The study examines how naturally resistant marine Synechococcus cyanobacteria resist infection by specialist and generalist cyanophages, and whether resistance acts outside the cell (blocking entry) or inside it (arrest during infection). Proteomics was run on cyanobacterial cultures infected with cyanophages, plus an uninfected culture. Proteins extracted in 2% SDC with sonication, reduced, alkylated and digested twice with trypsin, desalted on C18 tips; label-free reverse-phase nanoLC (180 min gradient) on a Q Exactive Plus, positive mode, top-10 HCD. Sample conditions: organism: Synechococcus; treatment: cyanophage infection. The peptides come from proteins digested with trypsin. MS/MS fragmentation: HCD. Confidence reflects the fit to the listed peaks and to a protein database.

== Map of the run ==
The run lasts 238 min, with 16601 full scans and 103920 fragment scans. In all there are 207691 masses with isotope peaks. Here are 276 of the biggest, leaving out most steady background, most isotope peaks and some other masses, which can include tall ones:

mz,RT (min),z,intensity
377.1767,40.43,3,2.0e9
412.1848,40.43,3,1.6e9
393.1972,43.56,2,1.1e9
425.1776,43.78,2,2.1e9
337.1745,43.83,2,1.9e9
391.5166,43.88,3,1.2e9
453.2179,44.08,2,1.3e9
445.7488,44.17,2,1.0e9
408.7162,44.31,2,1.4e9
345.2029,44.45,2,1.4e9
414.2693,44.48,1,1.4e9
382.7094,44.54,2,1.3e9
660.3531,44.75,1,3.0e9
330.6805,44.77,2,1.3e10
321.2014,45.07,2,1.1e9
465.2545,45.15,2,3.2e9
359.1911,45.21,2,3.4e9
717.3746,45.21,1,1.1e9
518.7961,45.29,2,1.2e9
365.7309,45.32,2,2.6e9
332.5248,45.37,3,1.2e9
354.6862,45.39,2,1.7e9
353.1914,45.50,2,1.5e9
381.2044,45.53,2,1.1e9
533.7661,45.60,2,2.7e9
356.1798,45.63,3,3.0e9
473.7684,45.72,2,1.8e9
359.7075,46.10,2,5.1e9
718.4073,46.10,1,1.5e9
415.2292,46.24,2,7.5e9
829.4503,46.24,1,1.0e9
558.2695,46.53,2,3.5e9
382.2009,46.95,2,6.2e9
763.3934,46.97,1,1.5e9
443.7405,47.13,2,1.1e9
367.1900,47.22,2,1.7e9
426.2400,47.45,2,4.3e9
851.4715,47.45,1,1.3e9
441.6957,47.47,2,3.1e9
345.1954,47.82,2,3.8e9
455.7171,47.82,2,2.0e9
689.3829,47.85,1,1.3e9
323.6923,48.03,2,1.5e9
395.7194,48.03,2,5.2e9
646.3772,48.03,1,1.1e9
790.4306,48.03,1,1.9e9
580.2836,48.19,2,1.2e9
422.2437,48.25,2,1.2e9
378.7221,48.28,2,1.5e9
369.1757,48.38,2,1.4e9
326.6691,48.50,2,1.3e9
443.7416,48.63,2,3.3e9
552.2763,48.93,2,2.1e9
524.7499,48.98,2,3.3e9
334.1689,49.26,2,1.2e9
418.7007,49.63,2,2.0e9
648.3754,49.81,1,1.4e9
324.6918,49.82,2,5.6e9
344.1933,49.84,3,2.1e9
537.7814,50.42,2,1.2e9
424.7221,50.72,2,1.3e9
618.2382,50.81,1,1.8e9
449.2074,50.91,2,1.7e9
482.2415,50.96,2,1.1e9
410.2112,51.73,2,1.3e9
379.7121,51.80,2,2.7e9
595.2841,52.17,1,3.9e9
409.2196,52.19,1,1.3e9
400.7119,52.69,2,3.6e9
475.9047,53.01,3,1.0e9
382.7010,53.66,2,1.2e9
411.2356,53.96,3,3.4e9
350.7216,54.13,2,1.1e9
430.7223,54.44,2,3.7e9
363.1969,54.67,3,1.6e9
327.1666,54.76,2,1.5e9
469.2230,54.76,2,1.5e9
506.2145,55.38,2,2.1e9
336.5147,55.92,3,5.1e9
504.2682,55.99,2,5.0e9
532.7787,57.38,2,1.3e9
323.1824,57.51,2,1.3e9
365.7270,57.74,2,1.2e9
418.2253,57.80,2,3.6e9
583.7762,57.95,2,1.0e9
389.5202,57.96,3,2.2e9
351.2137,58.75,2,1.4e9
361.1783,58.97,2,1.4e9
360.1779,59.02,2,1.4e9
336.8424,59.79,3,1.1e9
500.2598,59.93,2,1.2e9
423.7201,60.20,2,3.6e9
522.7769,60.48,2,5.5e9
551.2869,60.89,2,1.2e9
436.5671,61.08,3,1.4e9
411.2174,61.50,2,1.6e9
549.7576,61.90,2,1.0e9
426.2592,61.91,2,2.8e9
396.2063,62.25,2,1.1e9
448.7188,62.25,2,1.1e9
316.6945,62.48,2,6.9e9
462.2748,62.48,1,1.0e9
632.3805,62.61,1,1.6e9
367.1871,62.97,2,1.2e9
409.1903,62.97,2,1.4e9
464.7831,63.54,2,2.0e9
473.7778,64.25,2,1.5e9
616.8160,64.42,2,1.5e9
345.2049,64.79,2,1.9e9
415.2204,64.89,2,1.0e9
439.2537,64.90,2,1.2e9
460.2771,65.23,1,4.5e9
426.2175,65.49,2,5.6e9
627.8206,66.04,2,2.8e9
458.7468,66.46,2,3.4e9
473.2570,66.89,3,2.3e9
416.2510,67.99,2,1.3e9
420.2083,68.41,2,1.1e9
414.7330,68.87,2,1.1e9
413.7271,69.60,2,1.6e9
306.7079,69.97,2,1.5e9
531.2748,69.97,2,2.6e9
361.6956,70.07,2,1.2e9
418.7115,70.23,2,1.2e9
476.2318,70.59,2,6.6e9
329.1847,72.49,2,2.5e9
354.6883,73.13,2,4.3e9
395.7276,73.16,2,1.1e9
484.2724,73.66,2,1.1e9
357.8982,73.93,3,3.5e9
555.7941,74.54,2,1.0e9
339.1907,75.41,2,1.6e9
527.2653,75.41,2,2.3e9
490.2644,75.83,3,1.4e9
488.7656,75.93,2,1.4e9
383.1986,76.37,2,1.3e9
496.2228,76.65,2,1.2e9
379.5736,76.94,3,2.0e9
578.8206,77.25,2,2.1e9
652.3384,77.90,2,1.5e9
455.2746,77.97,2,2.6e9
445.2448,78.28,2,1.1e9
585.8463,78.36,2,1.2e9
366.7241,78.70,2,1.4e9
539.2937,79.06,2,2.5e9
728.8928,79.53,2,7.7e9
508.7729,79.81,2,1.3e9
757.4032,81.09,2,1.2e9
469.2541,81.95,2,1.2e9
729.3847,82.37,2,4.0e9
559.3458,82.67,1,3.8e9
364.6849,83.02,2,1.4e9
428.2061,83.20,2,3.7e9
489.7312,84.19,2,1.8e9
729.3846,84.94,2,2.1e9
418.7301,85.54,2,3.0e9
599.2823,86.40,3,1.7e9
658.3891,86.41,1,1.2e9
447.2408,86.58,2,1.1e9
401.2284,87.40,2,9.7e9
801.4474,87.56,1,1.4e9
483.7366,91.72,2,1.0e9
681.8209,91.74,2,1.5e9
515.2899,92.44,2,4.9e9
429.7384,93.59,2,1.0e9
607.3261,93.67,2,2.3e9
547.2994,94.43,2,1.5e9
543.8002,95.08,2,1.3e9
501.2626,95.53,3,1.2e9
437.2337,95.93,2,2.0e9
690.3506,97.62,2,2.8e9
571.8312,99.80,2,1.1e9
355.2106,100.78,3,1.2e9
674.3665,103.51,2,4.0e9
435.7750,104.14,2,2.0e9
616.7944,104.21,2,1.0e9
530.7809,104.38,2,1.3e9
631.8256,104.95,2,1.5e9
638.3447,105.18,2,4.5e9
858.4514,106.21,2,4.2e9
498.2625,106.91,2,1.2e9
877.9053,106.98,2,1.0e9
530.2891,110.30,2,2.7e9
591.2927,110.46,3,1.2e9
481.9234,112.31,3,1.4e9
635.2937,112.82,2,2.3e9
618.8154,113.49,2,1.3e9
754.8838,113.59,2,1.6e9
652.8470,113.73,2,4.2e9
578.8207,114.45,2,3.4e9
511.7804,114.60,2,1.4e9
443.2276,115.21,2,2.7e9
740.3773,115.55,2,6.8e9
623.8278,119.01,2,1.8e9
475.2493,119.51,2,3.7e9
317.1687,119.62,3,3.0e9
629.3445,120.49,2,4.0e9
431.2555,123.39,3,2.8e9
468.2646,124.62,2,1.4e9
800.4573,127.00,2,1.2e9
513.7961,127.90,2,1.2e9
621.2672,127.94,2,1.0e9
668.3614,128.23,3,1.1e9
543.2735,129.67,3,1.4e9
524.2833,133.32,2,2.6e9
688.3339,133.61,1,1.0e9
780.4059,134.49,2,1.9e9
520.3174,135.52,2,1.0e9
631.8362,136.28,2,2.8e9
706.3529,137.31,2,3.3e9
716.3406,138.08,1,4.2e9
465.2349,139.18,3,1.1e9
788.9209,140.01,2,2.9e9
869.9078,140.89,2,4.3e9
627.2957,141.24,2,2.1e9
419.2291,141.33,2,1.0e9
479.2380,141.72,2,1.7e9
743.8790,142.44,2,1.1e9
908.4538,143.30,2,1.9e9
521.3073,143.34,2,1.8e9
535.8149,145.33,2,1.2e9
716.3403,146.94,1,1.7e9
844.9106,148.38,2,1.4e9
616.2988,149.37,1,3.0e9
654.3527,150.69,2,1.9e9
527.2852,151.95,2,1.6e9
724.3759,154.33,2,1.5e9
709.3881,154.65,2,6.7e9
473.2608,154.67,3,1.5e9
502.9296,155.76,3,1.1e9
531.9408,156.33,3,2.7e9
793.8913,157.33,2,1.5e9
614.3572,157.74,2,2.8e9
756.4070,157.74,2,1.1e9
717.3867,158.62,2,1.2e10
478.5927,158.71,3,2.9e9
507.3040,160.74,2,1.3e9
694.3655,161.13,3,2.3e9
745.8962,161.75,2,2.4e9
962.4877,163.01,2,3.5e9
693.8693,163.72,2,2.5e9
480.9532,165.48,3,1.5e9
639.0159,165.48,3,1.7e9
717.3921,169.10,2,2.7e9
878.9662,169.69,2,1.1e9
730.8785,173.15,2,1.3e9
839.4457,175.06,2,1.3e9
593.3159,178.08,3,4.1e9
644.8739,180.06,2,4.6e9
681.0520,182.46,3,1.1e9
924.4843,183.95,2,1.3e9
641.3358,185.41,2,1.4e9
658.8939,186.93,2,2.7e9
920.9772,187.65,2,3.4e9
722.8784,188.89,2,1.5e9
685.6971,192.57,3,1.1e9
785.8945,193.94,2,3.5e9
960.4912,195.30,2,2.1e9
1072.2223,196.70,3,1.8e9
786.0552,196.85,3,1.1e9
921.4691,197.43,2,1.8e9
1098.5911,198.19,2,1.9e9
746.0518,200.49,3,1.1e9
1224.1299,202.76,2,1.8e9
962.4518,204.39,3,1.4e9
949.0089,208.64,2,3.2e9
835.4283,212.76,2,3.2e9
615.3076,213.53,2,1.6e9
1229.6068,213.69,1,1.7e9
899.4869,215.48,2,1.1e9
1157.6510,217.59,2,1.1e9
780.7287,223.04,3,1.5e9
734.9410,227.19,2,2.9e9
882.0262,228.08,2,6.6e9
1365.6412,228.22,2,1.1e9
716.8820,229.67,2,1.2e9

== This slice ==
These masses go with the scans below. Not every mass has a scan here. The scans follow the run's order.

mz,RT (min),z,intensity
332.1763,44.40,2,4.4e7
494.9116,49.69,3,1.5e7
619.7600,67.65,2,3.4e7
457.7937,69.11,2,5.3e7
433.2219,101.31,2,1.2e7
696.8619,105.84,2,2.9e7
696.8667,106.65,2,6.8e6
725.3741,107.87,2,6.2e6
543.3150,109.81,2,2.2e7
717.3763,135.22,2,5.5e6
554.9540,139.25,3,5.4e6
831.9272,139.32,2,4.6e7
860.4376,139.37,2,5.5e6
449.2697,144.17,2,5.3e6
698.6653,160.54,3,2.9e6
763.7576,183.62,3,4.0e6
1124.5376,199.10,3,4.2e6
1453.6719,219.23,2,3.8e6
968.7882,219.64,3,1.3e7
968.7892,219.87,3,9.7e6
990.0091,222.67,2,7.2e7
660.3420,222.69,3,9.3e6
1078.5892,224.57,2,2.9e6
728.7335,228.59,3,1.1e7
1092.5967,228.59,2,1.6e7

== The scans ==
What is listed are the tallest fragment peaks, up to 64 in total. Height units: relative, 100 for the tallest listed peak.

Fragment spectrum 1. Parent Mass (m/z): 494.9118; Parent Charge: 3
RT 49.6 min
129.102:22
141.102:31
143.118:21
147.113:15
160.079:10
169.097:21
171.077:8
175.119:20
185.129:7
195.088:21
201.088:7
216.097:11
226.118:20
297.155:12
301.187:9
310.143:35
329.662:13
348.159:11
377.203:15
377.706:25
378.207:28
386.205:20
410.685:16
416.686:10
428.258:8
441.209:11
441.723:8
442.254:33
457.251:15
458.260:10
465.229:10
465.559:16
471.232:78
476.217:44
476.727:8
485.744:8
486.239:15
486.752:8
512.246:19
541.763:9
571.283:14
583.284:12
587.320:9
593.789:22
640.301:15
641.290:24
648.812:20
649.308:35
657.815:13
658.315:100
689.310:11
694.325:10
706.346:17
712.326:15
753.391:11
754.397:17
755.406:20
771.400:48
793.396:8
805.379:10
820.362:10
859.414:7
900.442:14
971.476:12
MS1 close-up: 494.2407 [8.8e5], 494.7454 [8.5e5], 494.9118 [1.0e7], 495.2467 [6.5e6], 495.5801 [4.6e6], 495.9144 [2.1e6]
Candidate sequences:
#1 APQSQAEISEH(cam)TK (prob. 60%)
#2 APQSQAEISE(cam)HTK (prob. 15%)
Interpreted peaks for the first candidate: 147.11 y1; 571.28 y4; 658.32 y5; 329.66 y5^2; 771.40 y6; 386.21 y6^2; 900.44 y7; 971.48 y8; 486.24 y8^2; 593.79 y10^2; 657.82 y11^2; 706.35 y12^2; 471.23 y12^3; 169.10 b2; 297.16 b3; 512.25 b5; 583.28 b6; 712.33 b7; 129.10 y1-H2O; 640.30 y5-H2O; 641.29 y5-NH3; 753.39 y6-H2O; 441.72 y7-H2O^2; 541.76 y9-NH3^2; 648.81 y11-H2O^2; 649.31 y11-NH3^2; 141.10 a2; 201.09 int(AE); 216.10 int(QS); 226.12 int(PQ); 441.21 int(PQSQ)

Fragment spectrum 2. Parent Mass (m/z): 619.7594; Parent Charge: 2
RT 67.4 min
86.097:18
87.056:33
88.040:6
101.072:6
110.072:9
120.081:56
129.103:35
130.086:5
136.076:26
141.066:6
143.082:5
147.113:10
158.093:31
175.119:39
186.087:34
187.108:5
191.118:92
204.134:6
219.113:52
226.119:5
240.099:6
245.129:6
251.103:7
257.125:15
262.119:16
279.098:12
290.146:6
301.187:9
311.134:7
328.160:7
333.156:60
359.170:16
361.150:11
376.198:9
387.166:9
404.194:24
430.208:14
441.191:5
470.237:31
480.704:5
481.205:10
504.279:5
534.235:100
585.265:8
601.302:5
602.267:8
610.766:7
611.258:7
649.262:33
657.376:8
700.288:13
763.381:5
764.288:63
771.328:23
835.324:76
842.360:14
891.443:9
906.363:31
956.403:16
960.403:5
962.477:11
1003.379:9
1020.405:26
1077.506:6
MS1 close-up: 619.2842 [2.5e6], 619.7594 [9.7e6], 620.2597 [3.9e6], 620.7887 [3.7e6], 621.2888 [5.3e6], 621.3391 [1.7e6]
Candidate sequences:
#1 AFNAADDPM(ox)DR (prob. 90%)
#2 AFNAADDP(ox)MDR (prob. 10%)
Interpreted peaks for the first candidate: 175.12 y1; 290.15 y2; 534.24 y4; 649.26 y5; 764.29 y6; 835.32 y7; 906.36 y8; 1020.41 y9; 219.11 b2; 333.16 b3; 404.19 b4; 158.09 y1-NH3; 470.24 y4-CH4SO; 585.27 y5-CH4SO; 700.29 y6-CH4SO; 771.33 y7-CH4SO; 842.36 y8-CH4SO; 956.40 y9-CH4SO; 1003.38 y9-NH3; 387.17 b4-NH3; 191.12 a2; 376.20 a4; 143.08 int(AA); 186.09 int(NA); 257.13 int(NAA); 262.12 int(FN); 87.06 imm. N; 88.04 imm. D; 120.08 imm. F

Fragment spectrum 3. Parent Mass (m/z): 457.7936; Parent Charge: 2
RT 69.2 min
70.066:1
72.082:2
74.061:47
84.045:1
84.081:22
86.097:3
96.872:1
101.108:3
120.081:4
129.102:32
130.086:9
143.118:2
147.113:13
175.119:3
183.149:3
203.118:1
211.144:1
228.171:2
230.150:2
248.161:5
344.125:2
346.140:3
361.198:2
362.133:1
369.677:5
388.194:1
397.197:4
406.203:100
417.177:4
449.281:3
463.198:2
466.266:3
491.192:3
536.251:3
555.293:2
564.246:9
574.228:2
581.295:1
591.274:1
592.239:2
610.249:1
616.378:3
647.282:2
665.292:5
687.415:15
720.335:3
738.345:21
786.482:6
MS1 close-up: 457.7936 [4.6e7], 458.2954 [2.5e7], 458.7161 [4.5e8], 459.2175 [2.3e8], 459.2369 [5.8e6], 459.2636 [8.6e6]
Candidate sequences:
#1 KVASLLQR (prob. 90%)
Interpreted peaks: 175.12 y1; 616.38 y5; 687.42 y6; 786.48 y7; 228.17 b2; 211.14 b2-NH3; 101.11 a1; 449.28 prec-NH3^2; 72.08 imm. V; 84.05 imm. Q-NH3; 84.08 imm. K-NH3; 86.10 imm. L/I

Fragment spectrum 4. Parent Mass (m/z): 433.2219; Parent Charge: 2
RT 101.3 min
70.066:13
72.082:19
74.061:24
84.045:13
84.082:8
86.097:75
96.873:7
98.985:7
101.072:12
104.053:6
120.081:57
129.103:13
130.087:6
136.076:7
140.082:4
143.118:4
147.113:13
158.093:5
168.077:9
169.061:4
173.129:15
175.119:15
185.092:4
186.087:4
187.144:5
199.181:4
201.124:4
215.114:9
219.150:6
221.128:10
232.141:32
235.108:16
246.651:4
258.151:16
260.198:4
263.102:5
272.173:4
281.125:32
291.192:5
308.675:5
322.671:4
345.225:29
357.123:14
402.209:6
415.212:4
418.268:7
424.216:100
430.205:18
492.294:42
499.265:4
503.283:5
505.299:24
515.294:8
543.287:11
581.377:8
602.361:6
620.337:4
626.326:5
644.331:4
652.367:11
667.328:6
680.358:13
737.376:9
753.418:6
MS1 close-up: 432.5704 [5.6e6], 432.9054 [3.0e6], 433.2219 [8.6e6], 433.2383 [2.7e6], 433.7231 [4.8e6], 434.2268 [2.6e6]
Candidate sequences:
#1 QGGMFLGR (prob. 99%)
Interpreted peaks: 175.12 y1; 232.14 y2; 345.23 y3; 492.29 y4; 246.65 y4^2; 680.36 y6; 737.38 y7; 186.09 b2; 168.08 b2-H2O; 169.06 b2-NH3; 357.12 b4-NH3; 101.07 a1; 158.09 a2; 215.11 a3; 424.22 prec-H2O^2; 84.05 imm. Q-NH3; 86.10 imm. L/I; 104.05 imm. M; 120.08 imm. F

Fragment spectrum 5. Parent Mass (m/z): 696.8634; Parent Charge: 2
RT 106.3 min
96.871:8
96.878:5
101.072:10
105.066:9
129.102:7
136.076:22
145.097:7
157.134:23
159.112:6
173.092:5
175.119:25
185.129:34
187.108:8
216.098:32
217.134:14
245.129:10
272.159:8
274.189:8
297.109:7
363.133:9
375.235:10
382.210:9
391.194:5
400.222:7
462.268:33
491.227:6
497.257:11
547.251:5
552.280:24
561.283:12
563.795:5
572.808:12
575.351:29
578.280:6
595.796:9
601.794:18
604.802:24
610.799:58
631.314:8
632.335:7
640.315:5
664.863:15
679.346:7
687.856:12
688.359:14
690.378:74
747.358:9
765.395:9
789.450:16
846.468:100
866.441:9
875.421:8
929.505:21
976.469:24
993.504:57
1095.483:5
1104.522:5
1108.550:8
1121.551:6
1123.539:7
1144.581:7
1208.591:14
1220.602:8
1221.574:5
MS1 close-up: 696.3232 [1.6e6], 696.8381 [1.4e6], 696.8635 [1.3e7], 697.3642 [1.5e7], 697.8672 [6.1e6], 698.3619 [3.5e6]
Candidate sequences:
#1 LASQM(ox)GVDLSTVR (prob. 99%)
Interpreted peaks: 175.12 y1; 274.19 y2; 375.24 y3; 462.27 y4; 575.35 y5; 690.38 y6; 789.45 y7; 846.47 y8; 993.50 y9; 497.26 y9^2; 1121.55 y10; 561.28 y10^2; 1208.59 y11; 604.80 y11^2; 640.32 y12^2; 185.13 b2; 272.16 b3; 400.22 b4; 547.25 b5; 929.51 y9-CH4SO; 976.47 y9-NH3; 1104.52 y10-NH3; 552.28 y10-H2O^2; 595.80 y11-H2O^2; 631.31 y12-H2O^2; 382.21 b4-H2O; 157.13 a2; 664.86 prec-CH4SO^2; 687.86 prec-H2O^2; 688.36 prec-NH3^2; 216.10 int(SQ); 363.13 int(SQM(ox)); 101.07 imm. Q

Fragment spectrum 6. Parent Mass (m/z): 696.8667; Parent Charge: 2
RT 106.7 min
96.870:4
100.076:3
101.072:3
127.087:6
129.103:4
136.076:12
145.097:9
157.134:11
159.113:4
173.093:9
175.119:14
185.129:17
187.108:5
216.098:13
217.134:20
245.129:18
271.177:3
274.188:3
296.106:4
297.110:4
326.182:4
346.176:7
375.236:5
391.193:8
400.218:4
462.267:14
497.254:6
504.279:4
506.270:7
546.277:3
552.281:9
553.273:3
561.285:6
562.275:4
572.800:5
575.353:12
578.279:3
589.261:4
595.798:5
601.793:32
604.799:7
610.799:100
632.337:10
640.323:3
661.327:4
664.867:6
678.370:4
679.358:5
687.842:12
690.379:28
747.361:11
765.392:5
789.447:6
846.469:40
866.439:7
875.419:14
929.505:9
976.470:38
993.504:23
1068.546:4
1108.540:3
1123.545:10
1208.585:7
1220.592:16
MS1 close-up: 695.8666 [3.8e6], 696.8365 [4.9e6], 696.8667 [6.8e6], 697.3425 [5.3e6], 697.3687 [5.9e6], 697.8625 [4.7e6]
The same precursor as scan 5 and at about the same time. Recurring here: scan 5's y7, y8, y9, y9^2, y10^2, y11, y11^2 and y12^2.
Candidate sequences:
#1 LASQM(ox)GVDLSTVR (prob. 90%)
Interpreted peaks: 175.12 y1; 274.19 y2; 375.24 y3; 462.27 y4; 575.35 y5; 690.38 y6; 789.45 y7; 846.47 y8; 993.50 y9; 497.25 y9^2; 561.29 y10^2; 1208.59 y11; 604.80 y11^2; 640.32 y12^2; 185.13 b2; 400.22 b4; 929.51 y9-CH4SO; 976.47 y9-NH3; 552.28 y10-H2O^2; 572.80 y11-CH4SO^2; 595.80 y11-H2O^2; 157.13 a2; 664.87 prec-CH4SO^2; 101.07 imm. Q

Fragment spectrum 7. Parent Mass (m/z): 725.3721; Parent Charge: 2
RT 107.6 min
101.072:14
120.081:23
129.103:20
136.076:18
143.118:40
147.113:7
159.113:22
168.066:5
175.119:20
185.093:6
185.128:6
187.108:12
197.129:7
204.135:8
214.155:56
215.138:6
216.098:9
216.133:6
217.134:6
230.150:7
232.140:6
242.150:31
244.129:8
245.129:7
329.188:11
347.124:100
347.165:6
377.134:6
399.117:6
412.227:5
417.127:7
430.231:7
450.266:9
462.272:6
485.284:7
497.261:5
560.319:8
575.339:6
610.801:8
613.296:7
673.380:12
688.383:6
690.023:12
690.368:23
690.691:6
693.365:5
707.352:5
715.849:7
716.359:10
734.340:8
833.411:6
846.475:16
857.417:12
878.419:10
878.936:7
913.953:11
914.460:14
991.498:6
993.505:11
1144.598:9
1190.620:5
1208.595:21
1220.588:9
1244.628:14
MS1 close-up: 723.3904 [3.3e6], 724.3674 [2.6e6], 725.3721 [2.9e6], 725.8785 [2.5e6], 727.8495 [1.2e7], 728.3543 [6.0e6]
Relative to scan 6, this peptide measures about 57.01 Da heavier. Shared peaks include that scan's y1, y4, y6, y8, y9, y9^2 and y11.
Candidate sequences:
#1 (cam)-LASQM(ox)GVDLSTVR (prob. 70%)
Interpreted peaks: 175.12 y1; 462.27 y4; 690.37 y6; 846.48 y8; 993.51 y9; 497.26 y9^2; 1208.60 y11; 242.15 b2; 329.19 b3; 1144.60 y11-CH4SO; 143.12 a1; 214.16 a2; 716.36 prec-H2O^2; 101.07 imm. Q

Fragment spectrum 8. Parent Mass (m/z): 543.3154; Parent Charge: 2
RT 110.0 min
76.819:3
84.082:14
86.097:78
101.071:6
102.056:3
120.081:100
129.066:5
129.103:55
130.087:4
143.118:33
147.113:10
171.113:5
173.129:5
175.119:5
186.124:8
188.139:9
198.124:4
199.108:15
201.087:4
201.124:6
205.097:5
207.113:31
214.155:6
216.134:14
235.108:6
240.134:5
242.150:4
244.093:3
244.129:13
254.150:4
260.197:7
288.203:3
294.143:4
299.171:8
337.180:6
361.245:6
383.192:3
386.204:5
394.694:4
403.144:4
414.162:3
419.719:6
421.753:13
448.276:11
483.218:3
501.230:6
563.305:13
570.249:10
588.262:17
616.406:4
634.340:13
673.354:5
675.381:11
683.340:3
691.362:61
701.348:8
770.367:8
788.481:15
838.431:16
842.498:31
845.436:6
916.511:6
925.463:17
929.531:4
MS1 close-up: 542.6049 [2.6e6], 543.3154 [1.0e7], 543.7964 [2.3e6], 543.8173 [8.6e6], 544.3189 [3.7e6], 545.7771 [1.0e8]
Candidate sequences:
#1 (cam)-VSPEGVVTLK (prob. 75%)
Interpreted peaks: 147.11 y1; 260.20 y2; 361.25 y3; 616.41 y6; 842.50 y8; 421.75 y8^2; 929.53 y9; 244.13 b2; 130.09 y1-NH3; 129.10 a1; 216.13 a2; 383.19 int(PEGV); 84.08 imm. K-NH3; 86.10 imm. L/I; 102.06 imm. E

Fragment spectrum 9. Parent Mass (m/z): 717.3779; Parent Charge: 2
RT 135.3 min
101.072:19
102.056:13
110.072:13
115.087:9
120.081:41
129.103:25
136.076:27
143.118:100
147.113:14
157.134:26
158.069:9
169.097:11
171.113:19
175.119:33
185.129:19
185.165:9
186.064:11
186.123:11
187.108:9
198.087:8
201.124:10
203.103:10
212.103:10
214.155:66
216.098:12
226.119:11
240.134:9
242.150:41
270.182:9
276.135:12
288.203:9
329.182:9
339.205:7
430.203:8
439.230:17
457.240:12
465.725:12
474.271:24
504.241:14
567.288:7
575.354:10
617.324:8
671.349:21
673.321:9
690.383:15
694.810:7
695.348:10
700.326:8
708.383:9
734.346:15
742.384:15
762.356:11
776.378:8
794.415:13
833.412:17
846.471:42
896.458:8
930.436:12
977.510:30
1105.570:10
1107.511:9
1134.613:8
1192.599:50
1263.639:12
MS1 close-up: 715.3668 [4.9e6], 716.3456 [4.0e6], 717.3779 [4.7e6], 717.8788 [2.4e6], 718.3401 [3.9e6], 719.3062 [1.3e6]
Against scan 6, this peptide measures about 41.02 Da heavier. Shared peaks include that scan's y1, y5, y6 and y8.
Candidate sequences:
#1 (cam)-LASQMGVDLSTVR (prob. 85%)
Interpreted peaks: 175.12 y1; 575.35 y5; 690.38 y6; 846.47 y8; 977.51 y9; 1105.57 y10; 1192.60 y11; 1263.64 y12; 171.11 b1; 242.15 b2; 329.18 b3; 457.24 b4; 439.23 b4-H2O; 143.12 a1; 214.16 a2; 198.09 int(SQ-H2O); 201.12 int(LS); 216.10 int(SQ); 101.07 imm. Q

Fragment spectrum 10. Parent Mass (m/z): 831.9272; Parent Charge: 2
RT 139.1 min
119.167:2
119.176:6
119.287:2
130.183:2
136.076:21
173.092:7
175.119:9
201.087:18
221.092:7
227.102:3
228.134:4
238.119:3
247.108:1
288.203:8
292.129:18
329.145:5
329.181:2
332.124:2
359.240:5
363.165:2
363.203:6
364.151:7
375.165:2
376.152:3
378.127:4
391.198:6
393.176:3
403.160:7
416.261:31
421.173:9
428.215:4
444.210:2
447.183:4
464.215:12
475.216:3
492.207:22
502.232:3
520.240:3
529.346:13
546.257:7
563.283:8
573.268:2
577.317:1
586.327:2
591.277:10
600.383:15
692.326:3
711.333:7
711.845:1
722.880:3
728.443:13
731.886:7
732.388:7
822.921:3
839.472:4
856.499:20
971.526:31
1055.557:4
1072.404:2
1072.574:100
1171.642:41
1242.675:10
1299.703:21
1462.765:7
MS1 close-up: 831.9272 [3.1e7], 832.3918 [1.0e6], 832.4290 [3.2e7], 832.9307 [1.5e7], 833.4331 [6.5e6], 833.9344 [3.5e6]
Candidate sequences:
#1 AEYGAVTDQQALGALR (prob. 99%)
Interpreted peaks: 175.12 y1; 288.20 y2; 359.24 y3; 416.26 y4; 529.35 y5; 600.38 y6; 728.44 y7; 856.50 y8; 971.53 y9; 1072.57 y10; 1171.64 y11; 586.33 y11^2; 1242.68 y12; 1299.70 y13; 1462.77 y14; 731.89 y14^2; 201.09 b2; 364.15 b3; 421.17 b4; 492.21 b5; 591.28 b6; 692.33 b7; 839.47 y8-NH3; 1055.56 y10-NH3; 577.32 y11-H2O^2; 722.88 y14-H2O^2; 403.16 b4-H2O; 573.27 b6-H2O; 173.09 a2; 393.18 a4; 464.22 a5; 563.28 a6; 822.92 prec-H2O^2; 221.09 int(YG); 228.13 int(GAV); 292.13 int(YGA); 329.18 int(GAVT); 391.20 int(YGAV); 444.21 int(VTDQ); 136.08 imm. Y; 732.39 y14^2 isotope

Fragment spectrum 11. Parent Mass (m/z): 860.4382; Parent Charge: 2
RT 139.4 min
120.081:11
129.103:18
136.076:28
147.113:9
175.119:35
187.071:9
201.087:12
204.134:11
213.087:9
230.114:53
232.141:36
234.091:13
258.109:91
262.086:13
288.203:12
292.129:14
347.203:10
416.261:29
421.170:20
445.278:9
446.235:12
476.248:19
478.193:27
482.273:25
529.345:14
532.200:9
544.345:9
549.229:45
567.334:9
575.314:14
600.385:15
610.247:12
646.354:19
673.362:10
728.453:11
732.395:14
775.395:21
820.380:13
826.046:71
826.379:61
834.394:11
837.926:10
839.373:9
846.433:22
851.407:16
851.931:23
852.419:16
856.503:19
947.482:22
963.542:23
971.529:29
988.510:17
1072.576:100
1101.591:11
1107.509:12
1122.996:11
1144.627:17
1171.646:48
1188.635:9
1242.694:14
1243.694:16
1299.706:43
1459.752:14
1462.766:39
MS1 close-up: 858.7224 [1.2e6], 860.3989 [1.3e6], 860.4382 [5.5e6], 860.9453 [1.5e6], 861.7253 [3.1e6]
Relative to scan 10, this peptide measures about 57.02 Da heavier. The peaks in common include that scan's y6, y8, y9, y10, y11, y12, y13 and y14. Shifted by that mass: that scan's b2 to 258.11, b3 to 421.17, b4 to 478.19, b5 to 549.23.
Candidate sequences:
#1 (cam)-AEYGAVTDQQALGALR (prob. 65%)
#2 AE(cam)YGAVTDQQALGALR (prob. 5%)
Interpreted peaks for the first candidate: 175.12 y1; 288.20 y2; 416.26 y4; 529.35 y5; 600.39 y6; 856.50 y8; 971.53 y9; 1072.58 y10; 1171.65 y11; 1242.69 y12; 1299.71 y13; 1462.77 y14; 258.11 b2; 421.17 b3; 478.19 b4; 549.23 b5; 230.11 a2; 851.93 prec-NH3^2; 292.13 int(YGA); 136.08 imm. Y; 1243.69 y12 isotope

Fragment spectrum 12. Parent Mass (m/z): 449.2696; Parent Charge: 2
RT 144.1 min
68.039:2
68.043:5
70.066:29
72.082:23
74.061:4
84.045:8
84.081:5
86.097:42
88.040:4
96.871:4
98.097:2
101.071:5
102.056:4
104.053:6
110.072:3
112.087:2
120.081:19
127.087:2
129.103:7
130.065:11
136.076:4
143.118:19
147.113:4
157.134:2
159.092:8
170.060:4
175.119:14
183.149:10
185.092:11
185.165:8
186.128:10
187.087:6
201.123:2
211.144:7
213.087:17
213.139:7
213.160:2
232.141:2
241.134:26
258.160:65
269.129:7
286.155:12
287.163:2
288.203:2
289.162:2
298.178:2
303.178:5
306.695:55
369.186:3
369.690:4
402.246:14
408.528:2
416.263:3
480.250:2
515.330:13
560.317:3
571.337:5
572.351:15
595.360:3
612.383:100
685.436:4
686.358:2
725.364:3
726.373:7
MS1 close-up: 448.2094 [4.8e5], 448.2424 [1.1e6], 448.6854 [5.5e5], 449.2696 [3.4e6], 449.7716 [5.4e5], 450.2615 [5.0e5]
Candidate sequences:
#1 WVPLLNR (prob. 99%)
Interpreted peaks: 175.12 y1; 289.16 y2; 402.25 y3; 515.33 y4; 612.38 y5; 306.70 y5^2; 286.16 b2; 595.36 y5-NH3; 298.18 y5-NH3^2; 258.16 a2; 183.15 int(PL-CO); 211.14 int(PL); 70.07 imm. P; 72.08 imm. V; 86.10 imm. L/I; 112.09 imm. R-NH3; 159.09 imm. W

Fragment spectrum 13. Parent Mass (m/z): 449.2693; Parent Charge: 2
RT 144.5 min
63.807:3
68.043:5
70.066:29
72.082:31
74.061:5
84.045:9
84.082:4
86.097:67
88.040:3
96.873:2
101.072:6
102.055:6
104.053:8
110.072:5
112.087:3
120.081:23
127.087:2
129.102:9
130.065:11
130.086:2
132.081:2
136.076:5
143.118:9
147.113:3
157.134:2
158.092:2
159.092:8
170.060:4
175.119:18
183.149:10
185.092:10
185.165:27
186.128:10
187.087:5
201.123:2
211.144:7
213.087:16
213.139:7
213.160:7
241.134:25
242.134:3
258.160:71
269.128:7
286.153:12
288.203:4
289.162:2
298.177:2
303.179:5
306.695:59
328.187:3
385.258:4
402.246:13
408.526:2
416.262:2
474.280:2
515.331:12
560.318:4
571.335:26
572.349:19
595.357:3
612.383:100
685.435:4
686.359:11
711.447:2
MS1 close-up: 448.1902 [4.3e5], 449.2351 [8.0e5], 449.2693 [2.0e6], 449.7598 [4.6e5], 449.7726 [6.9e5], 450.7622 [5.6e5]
The same precursor as scan 12 and at about the same time. Recurring here: scan 12's b2, y1, y2, y3, y4, y5 and y5^2.
Candidate sequences:
#1 WVPLLNR (prob. 99%)
Interpreted peaks: 175.12 y1; 289.16 y2; 402.25 y3; 515.33 y4; 612.38 y5; 306.70 y5^2; 711.45 y6; 286.15 b2; 158.09 y1-NH3; 595.36 y5-NH3; 258.16 a2; 183.15 int(PL-CO); 211.14 int(PL); 70.07 imm. P; 72.08 imm. V; 86.10 imm. L/I; 112.09 imm. R-NH3; 159.09 imm. W

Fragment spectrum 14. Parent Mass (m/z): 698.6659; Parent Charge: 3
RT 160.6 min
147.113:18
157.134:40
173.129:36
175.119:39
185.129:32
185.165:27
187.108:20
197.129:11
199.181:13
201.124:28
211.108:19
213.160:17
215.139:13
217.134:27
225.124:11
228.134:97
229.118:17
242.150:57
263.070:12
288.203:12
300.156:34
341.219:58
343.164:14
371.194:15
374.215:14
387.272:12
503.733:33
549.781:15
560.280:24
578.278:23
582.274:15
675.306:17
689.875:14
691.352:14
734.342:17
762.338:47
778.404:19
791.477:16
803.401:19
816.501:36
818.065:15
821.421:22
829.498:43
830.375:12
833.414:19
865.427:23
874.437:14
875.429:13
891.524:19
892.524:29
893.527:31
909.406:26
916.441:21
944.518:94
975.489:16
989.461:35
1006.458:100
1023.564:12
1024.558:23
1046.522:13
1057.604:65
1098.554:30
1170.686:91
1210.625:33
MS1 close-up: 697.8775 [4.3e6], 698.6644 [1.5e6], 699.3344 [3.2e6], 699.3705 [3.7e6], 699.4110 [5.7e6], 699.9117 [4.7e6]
Candidate sequences:
#1 LVGTDLQM(ox)DVPFSDADQAR (prob. 99%)
Interpreted peaks: 175.12 y1; 374.22 y3; 560.28 y5; 675.31 y6; 762.34 y7; 909.41 y8; 1006.46 y9; 503.73 y9^2; 213.16 b2; 874.44 b8; 989.46 b9; 185.17 a2
Another precursor seems to contribute: VQLLDGGQSLVLR (2+), giving 228.13 b2; 288.20 y2; 341.22 b3; 387.27 y3; 944.52 y9; 1057.60 y10; 1170.69 y11

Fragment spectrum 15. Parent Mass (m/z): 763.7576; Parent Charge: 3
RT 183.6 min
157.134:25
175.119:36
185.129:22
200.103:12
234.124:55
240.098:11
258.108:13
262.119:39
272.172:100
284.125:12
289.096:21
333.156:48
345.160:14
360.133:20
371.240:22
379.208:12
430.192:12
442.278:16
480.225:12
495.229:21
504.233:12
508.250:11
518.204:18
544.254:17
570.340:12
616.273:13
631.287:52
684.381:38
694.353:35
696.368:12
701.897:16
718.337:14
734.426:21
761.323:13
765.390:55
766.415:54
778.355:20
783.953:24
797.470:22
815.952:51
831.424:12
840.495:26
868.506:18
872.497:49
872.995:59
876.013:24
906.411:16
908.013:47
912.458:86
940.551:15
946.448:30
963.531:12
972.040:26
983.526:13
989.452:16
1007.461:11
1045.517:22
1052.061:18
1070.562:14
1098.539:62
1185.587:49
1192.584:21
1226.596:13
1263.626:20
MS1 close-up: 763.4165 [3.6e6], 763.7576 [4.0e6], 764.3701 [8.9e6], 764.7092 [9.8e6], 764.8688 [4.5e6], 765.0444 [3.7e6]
Candidate sequences:
#1 LAC(cam)QALVETSVM(ox)VLTRPQVR at M+2 (prob. 80%)
#2 LAC(cam)QALVETSVMVLTRP(ox)QVR at M+2 (prob. 10%)
Interpreted peaks for the first candidate: 175.12 y1; 701.90 y12^2; 766.42 y13^2; 815.95 y14^2; 872.50 y15^2; 908.01 y16^2; 972.04 y17^2; 1052.06 y18^2; 185.13 b2; 345.16 b3; 544.25 b5; 783.95 y14-CH4SO^2; 840.50 y15-CH4SO^2; 876.01 y16-CH4SO^2; 963.53 y17-NH3^2; 157.13 a2; 360.13 int(AC(cam)Q); 371.24 int(LTR); 873.00 y15^2 isotope

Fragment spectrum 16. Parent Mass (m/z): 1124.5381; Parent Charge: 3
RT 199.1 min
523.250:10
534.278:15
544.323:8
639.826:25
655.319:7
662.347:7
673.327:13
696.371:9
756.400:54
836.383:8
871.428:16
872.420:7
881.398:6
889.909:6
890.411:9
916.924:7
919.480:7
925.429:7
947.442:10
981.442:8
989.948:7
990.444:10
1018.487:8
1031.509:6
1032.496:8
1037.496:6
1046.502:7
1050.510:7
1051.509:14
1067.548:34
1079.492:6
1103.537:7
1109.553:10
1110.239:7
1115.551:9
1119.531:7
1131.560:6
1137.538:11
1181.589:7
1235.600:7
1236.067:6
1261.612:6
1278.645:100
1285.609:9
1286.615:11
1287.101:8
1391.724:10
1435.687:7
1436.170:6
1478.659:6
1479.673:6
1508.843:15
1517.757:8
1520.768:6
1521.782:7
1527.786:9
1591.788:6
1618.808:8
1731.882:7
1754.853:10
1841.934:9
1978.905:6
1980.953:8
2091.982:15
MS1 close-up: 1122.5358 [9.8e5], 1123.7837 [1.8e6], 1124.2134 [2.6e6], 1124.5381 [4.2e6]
Candidate sequences:
#1 FDHVGVFTFSPEDGTAAAELPNPVDPDVAQAR at M+2 (prob. 90%)
Interpreted peaks: 544.32 y5; 756.40 y7; 871.43 y8; 1067.55 y10; 534.28 y10^2; 1181.59 y11; 1278.65 y12; 639.83 y12^2; 1391.72 y13; 696.37 y13^2; 1520.77 y14; 1591.79 y15; 1436.17 y28^2; 655.32 b6; 1050.51 b9; 1137.54 b10; 1478.66 b13; 889.91 b17^2; 925.43 b18^2; 1978.91 b19; 989.95 b19^2; 2091.98 b20; 1046.50 b20^2; 1261.61 y12-NH3; 1032.50 b9-H2O; 1119.53 b10-H2O; 673.33 b12-H2O^2; 1037.50 b20-H2O^2; 523.25 int(PNPVD); 890.41 b17^2 isotope; 990.44 b19^2 isotope; 1051.51 b9 isotope; 1479.67 b13 isotope; 1521.78 y14 isotope

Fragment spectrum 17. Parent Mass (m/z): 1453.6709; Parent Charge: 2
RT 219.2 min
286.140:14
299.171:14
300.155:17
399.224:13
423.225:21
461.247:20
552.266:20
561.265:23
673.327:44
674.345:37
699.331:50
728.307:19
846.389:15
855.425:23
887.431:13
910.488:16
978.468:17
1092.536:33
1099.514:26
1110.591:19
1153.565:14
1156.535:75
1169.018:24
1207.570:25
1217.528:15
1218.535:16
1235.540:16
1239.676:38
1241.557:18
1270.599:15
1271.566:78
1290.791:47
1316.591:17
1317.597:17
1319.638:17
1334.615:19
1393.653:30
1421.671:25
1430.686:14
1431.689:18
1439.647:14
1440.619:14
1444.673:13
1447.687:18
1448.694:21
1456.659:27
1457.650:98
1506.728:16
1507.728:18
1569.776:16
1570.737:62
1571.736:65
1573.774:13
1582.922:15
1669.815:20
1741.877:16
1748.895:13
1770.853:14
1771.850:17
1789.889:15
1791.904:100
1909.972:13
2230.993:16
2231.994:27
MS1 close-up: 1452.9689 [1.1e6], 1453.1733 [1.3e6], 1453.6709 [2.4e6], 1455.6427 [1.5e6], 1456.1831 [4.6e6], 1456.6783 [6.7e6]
Candidate sequences:
#1 VFQDALGDC(cam)QTVIWN(deam)GPM(ox)GVFEFEK at M+2 (prob. 90%)
Interpreted peaks: 423.23 y3; 552.27 y4; 699.33 y5; 855.43 y7; 1099.51 y9; 1156.54 y10; 1271.57 y11; 1457.65 y12; 1570.74 y13; 1669.82 y14; 1770.85 y15; 2230.99 y19; 561.27 b5; 674.35 b6; 846.39 b8; 1235.54 b11; 1334.62 b12; 1447.69 b13; 1092.54 y10-CH4SO; 1207.57 y11-CH4SO; 1393.65 y12-CH4SO; 1439.65 y12-H2O; 1440.62 y12-NH3; 1506.73 y13-CH4SO; 1217.53 b11-H2O; 1316.59 b12-H2O; 1317.60 b12-NH3; 1430.69 b13-NH3; 286.14 int(LGD); 300.16 int(DAL); 1218.54 b11-H2O isotope; 1431.69 b13-NH3 isotope; 1448.69 b13 isotope; 1507.73 y13-CH4SO isotope; 1571.74 y13 isotope; 1771.85 y15 isotope; 2231.99 y19 isotope

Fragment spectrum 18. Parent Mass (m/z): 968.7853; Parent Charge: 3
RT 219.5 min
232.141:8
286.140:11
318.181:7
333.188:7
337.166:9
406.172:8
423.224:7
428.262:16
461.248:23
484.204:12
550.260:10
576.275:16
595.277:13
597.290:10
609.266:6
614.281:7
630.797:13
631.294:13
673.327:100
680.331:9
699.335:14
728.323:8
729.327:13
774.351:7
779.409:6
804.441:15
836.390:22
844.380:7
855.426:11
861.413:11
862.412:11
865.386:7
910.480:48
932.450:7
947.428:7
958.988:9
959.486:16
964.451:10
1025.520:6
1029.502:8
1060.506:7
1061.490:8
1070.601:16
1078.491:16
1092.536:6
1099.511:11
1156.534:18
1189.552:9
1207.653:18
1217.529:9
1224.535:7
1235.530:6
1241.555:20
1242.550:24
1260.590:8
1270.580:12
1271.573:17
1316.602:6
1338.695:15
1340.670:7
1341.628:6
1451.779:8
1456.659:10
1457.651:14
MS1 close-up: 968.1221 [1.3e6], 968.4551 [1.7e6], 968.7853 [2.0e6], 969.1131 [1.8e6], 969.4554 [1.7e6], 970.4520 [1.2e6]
Candidate sequences:
#1 VFQDALGDC(cam)QTVIWNGPM(ox)GVFEFEK at M+1 (prob. 45%)
#2 VFQDALGDC(cam)QTVIWN(deam)GPM(ox)GVFEFEK (prob. 40%)
Interpreted peaks for the first candidate: 423.22 y3; 699.34 y5; 855.43 y7; 1099.51 y9; 550.26 y9^2; 1156.53 y10; 1270.58 y11; 1456.66 y12; 1235.53 b11; 1092.54 y10-CH4SO; 1217.53 b11-H2O; 1316.60 b12-H2O; 1271.57 y11 isotope; 1457.65 y12 isotope

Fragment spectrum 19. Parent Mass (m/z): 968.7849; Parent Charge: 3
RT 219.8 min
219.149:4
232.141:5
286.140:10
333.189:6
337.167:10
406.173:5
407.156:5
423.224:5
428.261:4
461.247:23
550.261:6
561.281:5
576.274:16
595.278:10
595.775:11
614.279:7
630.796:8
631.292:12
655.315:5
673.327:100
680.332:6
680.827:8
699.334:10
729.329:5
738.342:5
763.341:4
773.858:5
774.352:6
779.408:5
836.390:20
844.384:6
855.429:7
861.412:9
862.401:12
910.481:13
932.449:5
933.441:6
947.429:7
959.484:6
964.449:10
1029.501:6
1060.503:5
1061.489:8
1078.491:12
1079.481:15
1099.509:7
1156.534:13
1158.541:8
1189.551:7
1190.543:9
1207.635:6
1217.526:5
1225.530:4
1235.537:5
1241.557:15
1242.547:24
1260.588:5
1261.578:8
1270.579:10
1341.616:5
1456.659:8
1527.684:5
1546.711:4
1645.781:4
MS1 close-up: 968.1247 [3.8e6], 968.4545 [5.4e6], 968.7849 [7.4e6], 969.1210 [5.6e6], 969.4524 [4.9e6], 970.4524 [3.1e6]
Candidate sequences:
#1 VFQDALGDC(cam)QTVIWNGPM(ox)GVFEFEK at M+1 (prob. 85%)
Interpreted peaks: 423.22 y3; 699.33 y5; 855.43 y7; 1099.51 y9; 550.26 y9^2; 1156.53 y10; 1270.58 y11; 1456.66 y12; 1235.54 b11; 1217.53 b11-H2O; 219.15 a2

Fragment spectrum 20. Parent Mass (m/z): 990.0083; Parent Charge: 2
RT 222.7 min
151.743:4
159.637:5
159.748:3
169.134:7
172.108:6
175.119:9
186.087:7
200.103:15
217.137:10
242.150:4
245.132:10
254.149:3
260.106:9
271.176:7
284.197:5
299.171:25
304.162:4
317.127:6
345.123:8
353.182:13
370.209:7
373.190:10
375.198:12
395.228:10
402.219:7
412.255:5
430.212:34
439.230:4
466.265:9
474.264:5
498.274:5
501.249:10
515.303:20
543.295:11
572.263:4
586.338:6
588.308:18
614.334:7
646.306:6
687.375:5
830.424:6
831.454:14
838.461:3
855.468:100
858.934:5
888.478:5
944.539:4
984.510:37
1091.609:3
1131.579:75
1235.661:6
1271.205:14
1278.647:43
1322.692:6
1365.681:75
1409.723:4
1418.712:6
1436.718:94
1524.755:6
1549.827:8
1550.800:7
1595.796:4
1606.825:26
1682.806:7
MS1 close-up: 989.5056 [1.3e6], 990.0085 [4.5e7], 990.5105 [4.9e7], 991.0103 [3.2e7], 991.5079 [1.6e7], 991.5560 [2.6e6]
Candidate sequences:
#1 LMQGIASFFEPAVNVAER (prob. 99%)
Interpreted peaks: 175.12 y1; 304.16 y2; 375.20 y3; 474.26 y4; 588.31 y5; 687.38 y6; 855.47 y8; 984.51 y9; 1131.58 y10; 1278.65 y11; 1365.68 y12; 1436.72 y13; 1606.83 y15; 245.13 b2; 373.19 b3; 430.21 b4; 543.30 b5; 614.33 b6; 1418.71 y13-H2O; 858.93 y16-H2O^2; 830.42 b8-H2O; 217.14 a2; 402.22 a4; 515.30 a5; 586.34 a6; 186.09 int(QG); 242.15 int(GIA); 260.11 int(MQ); 299.17 int(QGI); 317.13 int(MQG); 370.21 int(QGIA)

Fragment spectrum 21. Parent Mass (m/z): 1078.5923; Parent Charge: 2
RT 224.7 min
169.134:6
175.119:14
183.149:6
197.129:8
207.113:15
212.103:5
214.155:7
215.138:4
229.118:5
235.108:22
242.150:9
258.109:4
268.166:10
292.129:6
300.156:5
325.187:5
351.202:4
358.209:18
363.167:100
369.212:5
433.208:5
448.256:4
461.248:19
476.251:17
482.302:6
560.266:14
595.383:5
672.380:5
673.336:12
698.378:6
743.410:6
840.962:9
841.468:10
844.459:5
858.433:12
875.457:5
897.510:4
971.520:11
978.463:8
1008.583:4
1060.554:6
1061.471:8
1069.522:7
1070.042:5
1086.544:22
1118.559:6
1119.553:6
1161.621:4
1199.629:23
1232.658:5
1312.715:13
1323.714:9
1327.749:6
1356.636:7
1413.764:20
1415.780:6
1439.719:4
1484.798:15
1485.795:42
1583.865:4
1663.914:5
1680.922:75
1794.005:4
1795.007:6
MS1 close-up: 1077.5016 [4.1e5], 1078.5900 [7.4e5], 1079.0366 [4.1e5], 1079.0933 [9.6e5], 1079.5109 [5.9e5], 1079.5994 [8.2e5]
Candidate sequences:
#1 AYQLPVATLIDINAISDPNK (prob. 90%)
Interpreted peaks: 358.21 y3; 560.27 y5; 858.43 y8; 971.52 y9; 1086.54 y10; 1199.63 y11; 1312.72 y12; 1413.76 y13; 1484.80 y14; 1583.87 y15; 1680.92 y16; 840.96 y16^2; 1794.01 y17; 897.51 y17^2; 235.11 b2; 363.17 b3; 476.25 b4; 743.41 b7; 844.46 b8; 1069.52 y10-NH3; 698.38 y13-H2O^2; 207.11 a2; 448.26 a4; 169.13 int(PV-CO); 197.13 int(PV); 212.10 int(PN); 214.16 int(QL-CO); 215.14 int(TL); 229.12 int(ID); 242.15 int(QL); 268.17 int(PVA); 292.13 int(YQ); 369.21 int(PVAT); 482.30 int(PVATL); 595.38 int(PVATLI); 841.47 y16^2 isotope; 1795.01 y17 isotope

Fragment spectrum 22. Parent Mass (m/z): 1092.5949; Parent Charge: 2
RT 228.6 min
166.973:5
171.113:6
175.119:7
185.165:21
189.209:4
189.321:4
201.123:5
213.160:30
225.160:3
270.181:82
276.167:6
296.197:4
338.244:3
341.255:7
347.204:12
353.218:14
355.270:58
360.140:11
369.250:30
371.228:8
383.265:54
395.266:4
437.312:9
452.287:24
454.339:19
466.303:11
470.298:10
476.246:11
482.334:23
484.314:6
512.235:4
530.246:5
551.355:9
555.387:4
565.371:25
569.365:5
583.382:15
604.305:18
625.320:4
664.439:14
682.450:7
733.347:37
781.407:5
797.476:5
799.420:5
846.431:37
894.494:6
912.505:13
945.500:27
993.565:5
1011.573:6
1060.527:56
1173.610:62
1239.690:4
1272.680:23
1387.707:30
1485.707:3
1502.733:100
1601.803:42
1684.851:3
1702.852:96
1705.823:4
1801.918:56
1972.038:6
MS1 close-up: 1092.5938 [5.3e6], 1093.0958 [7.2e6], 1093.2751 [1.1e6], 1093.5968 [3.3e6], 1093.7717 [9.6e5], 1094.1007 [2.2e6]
Candidate sequences:
#1 LVGIVTVDDVIDVIEQEATR (prob. 99%)
Interpreted peaks: 175.12 y1; 276.17 y2; 347.20 y3; 476.25 y4; 604.31 y5; 733.35 y6; 846.43 y7; 945.50 y8; 1060.53 y9; 1173.61 y10; 1272.68 y11; 1387.71 y12; 1502.73 y13; 1601.80 y14; 1702.85 y15; 1801.92 y16; 1972.04 y18; 213.16 b2; 270.18 b3; 383.27 b4; 482.33 b5; 583.38 b6; 682.45 b7; 797.48 b8; 912.51 b9; 1011.57 b10; 1239.69 b12; 1485.71 y13-NH3; 1684.85 y15-H2O; 565.37 b6-H2O; 664.44 b7-H2O; 894.49 b9-H2O; 993.57 b10-H2O; 185.17 a2; 355.27 a4; 454.34 a5; 555.39 a6; 171.11 int(GI); 201.12 int(VT); 369.25 int(VGIV); 371.23 int(GIVT)

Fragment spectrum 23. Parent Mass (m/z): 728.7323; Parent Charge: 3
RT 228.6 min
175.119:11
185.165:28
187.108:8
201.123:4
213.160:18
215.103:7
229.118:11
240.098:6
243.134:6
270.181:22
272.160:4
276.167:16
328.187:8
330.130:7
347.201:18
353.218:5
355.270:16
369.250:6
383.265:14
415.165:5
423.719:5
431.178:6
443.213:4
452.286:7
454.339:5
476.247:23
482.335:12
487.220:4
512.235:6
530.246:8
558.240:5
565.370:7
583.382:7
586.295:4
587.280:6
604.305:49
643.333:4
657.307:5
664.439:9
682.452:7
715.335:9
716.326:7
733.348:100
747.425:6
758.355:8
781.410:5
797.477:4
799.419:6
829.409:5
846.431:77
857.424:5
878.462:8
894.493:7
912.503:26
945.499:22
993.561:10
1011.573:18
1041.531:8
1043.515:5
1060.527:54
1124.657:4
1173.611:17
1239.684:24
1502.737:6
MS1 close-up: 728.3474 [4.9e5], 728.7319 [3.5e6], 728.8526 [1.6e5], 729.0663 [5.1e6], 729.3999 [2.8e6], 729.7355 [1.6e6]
Same neutral mass as scan 22, at another charge and at about the same time. Shared peaks include that scan's y4, y5, y6, y7, y8, y9, y10 and y13.
Candidate sequences:
#1 LVGIVTVDDVIDVIEQEATR (prob. 99%)
Interpreted peaks: 175.12 y1; 276.17 y2; 347.20 y3; 476.25 y4; 604.31 y5; 733.35 y6; 846.43 y7; 423.72 y7^2; 945.50 y8; 1060.53 y9; 1173.61 y10; 1502.74 y13; 213.16 b2; 270.18 b3; 383.27 b4; 482.34 b5; 583.38 b6; 682.45 b7; 797.48 b8; 912.50 b9; 1011.57 b10; 1124.66 b11; 1239.68 b12; 586.30 y5-H2O; 587.28 y5-NH3; 715.34 y6-H2O; 716.33 y6-NH3; 829.41 y7-NH3; 565.37 b6-H2O; 664.44 b7-H2O; 894.49 b9-H2O; 993.56 b10-H2O; 185.17 a2; 355.27 a4; 454.34 a5; 187.11 int(VD-CO); 201.12 int(VT); 215.10 int(VD); 229.12 int(ID); 243.13 int(IE); 328.19 int(DVI); 330.13 int(VDD); 369.25 int(VGIV); 431.18 int(TVDD); 443.21 int(DDVI)

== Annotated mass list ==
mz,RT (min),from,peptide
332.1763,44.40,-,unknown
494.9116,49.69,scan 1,APQSQAEISEH(cam)TK (uncertain)
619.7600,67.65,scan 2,AFNAADDPM(ox)DR (site uncertain)
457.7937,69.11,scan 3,KVASLLQR
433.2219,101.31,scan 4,QGGMFLGR
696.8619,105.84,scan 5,LASQM(ox)GVDLSTVR
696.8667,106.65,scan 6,LASQM(ox)GVDLSTVR
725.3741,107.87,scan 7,(cam)-LASQM(ox)GVDLSTVR (uncertain)
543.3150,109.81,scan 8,(cam)-VSPEGVVTLK (uncertain)
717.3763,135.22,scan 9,(cam)-LASQMGVDLSTVR
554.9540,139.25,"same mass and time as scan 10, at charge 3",AEYGAVTDQQALGALR
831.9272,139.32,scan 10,AEYGAVTDQQALGALR
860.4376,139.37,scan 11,(cam)-AEYGAVTDQQALGALR (uncertain)
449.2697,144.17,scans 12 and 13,WVPLLNR
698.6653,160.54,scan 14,LVGTDLQM(ox)DVPFSDADQAR
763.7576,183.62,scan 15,LAC(cam)QALVETSVM(ox)VLTRPQVR at M+2 (site uncertain)
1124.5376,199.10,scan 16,FDHVGVFTFSPEDGTAAAELPNPVDPDVAQAR at M+2
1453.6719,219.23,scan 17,VFQDALGDC(cam)QTVIWN(deam)GPM(ox)GVFEFEK at M+2
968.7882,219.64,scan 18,VFQDALGDC(cam)QTVIWNGPM(ox)GVFEFEK at M+1 (uncertain)
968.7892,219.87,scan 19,VFQDALGDC(cam)QTVIWNGPM(ox)GVFEFEK at M+1
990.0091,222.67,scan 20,LMQGIASFFEPAVNVAER
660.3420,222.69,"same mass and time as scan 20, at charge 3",LMQGIASFFEPAVNVAER
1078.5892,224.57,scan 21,AYQLPVATLIDINAISDPNK
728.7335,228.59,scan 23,LVGIVTVDDVIDVIEQEATR
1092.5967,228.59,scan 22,LVGIVTVDDVIDVIEQEATR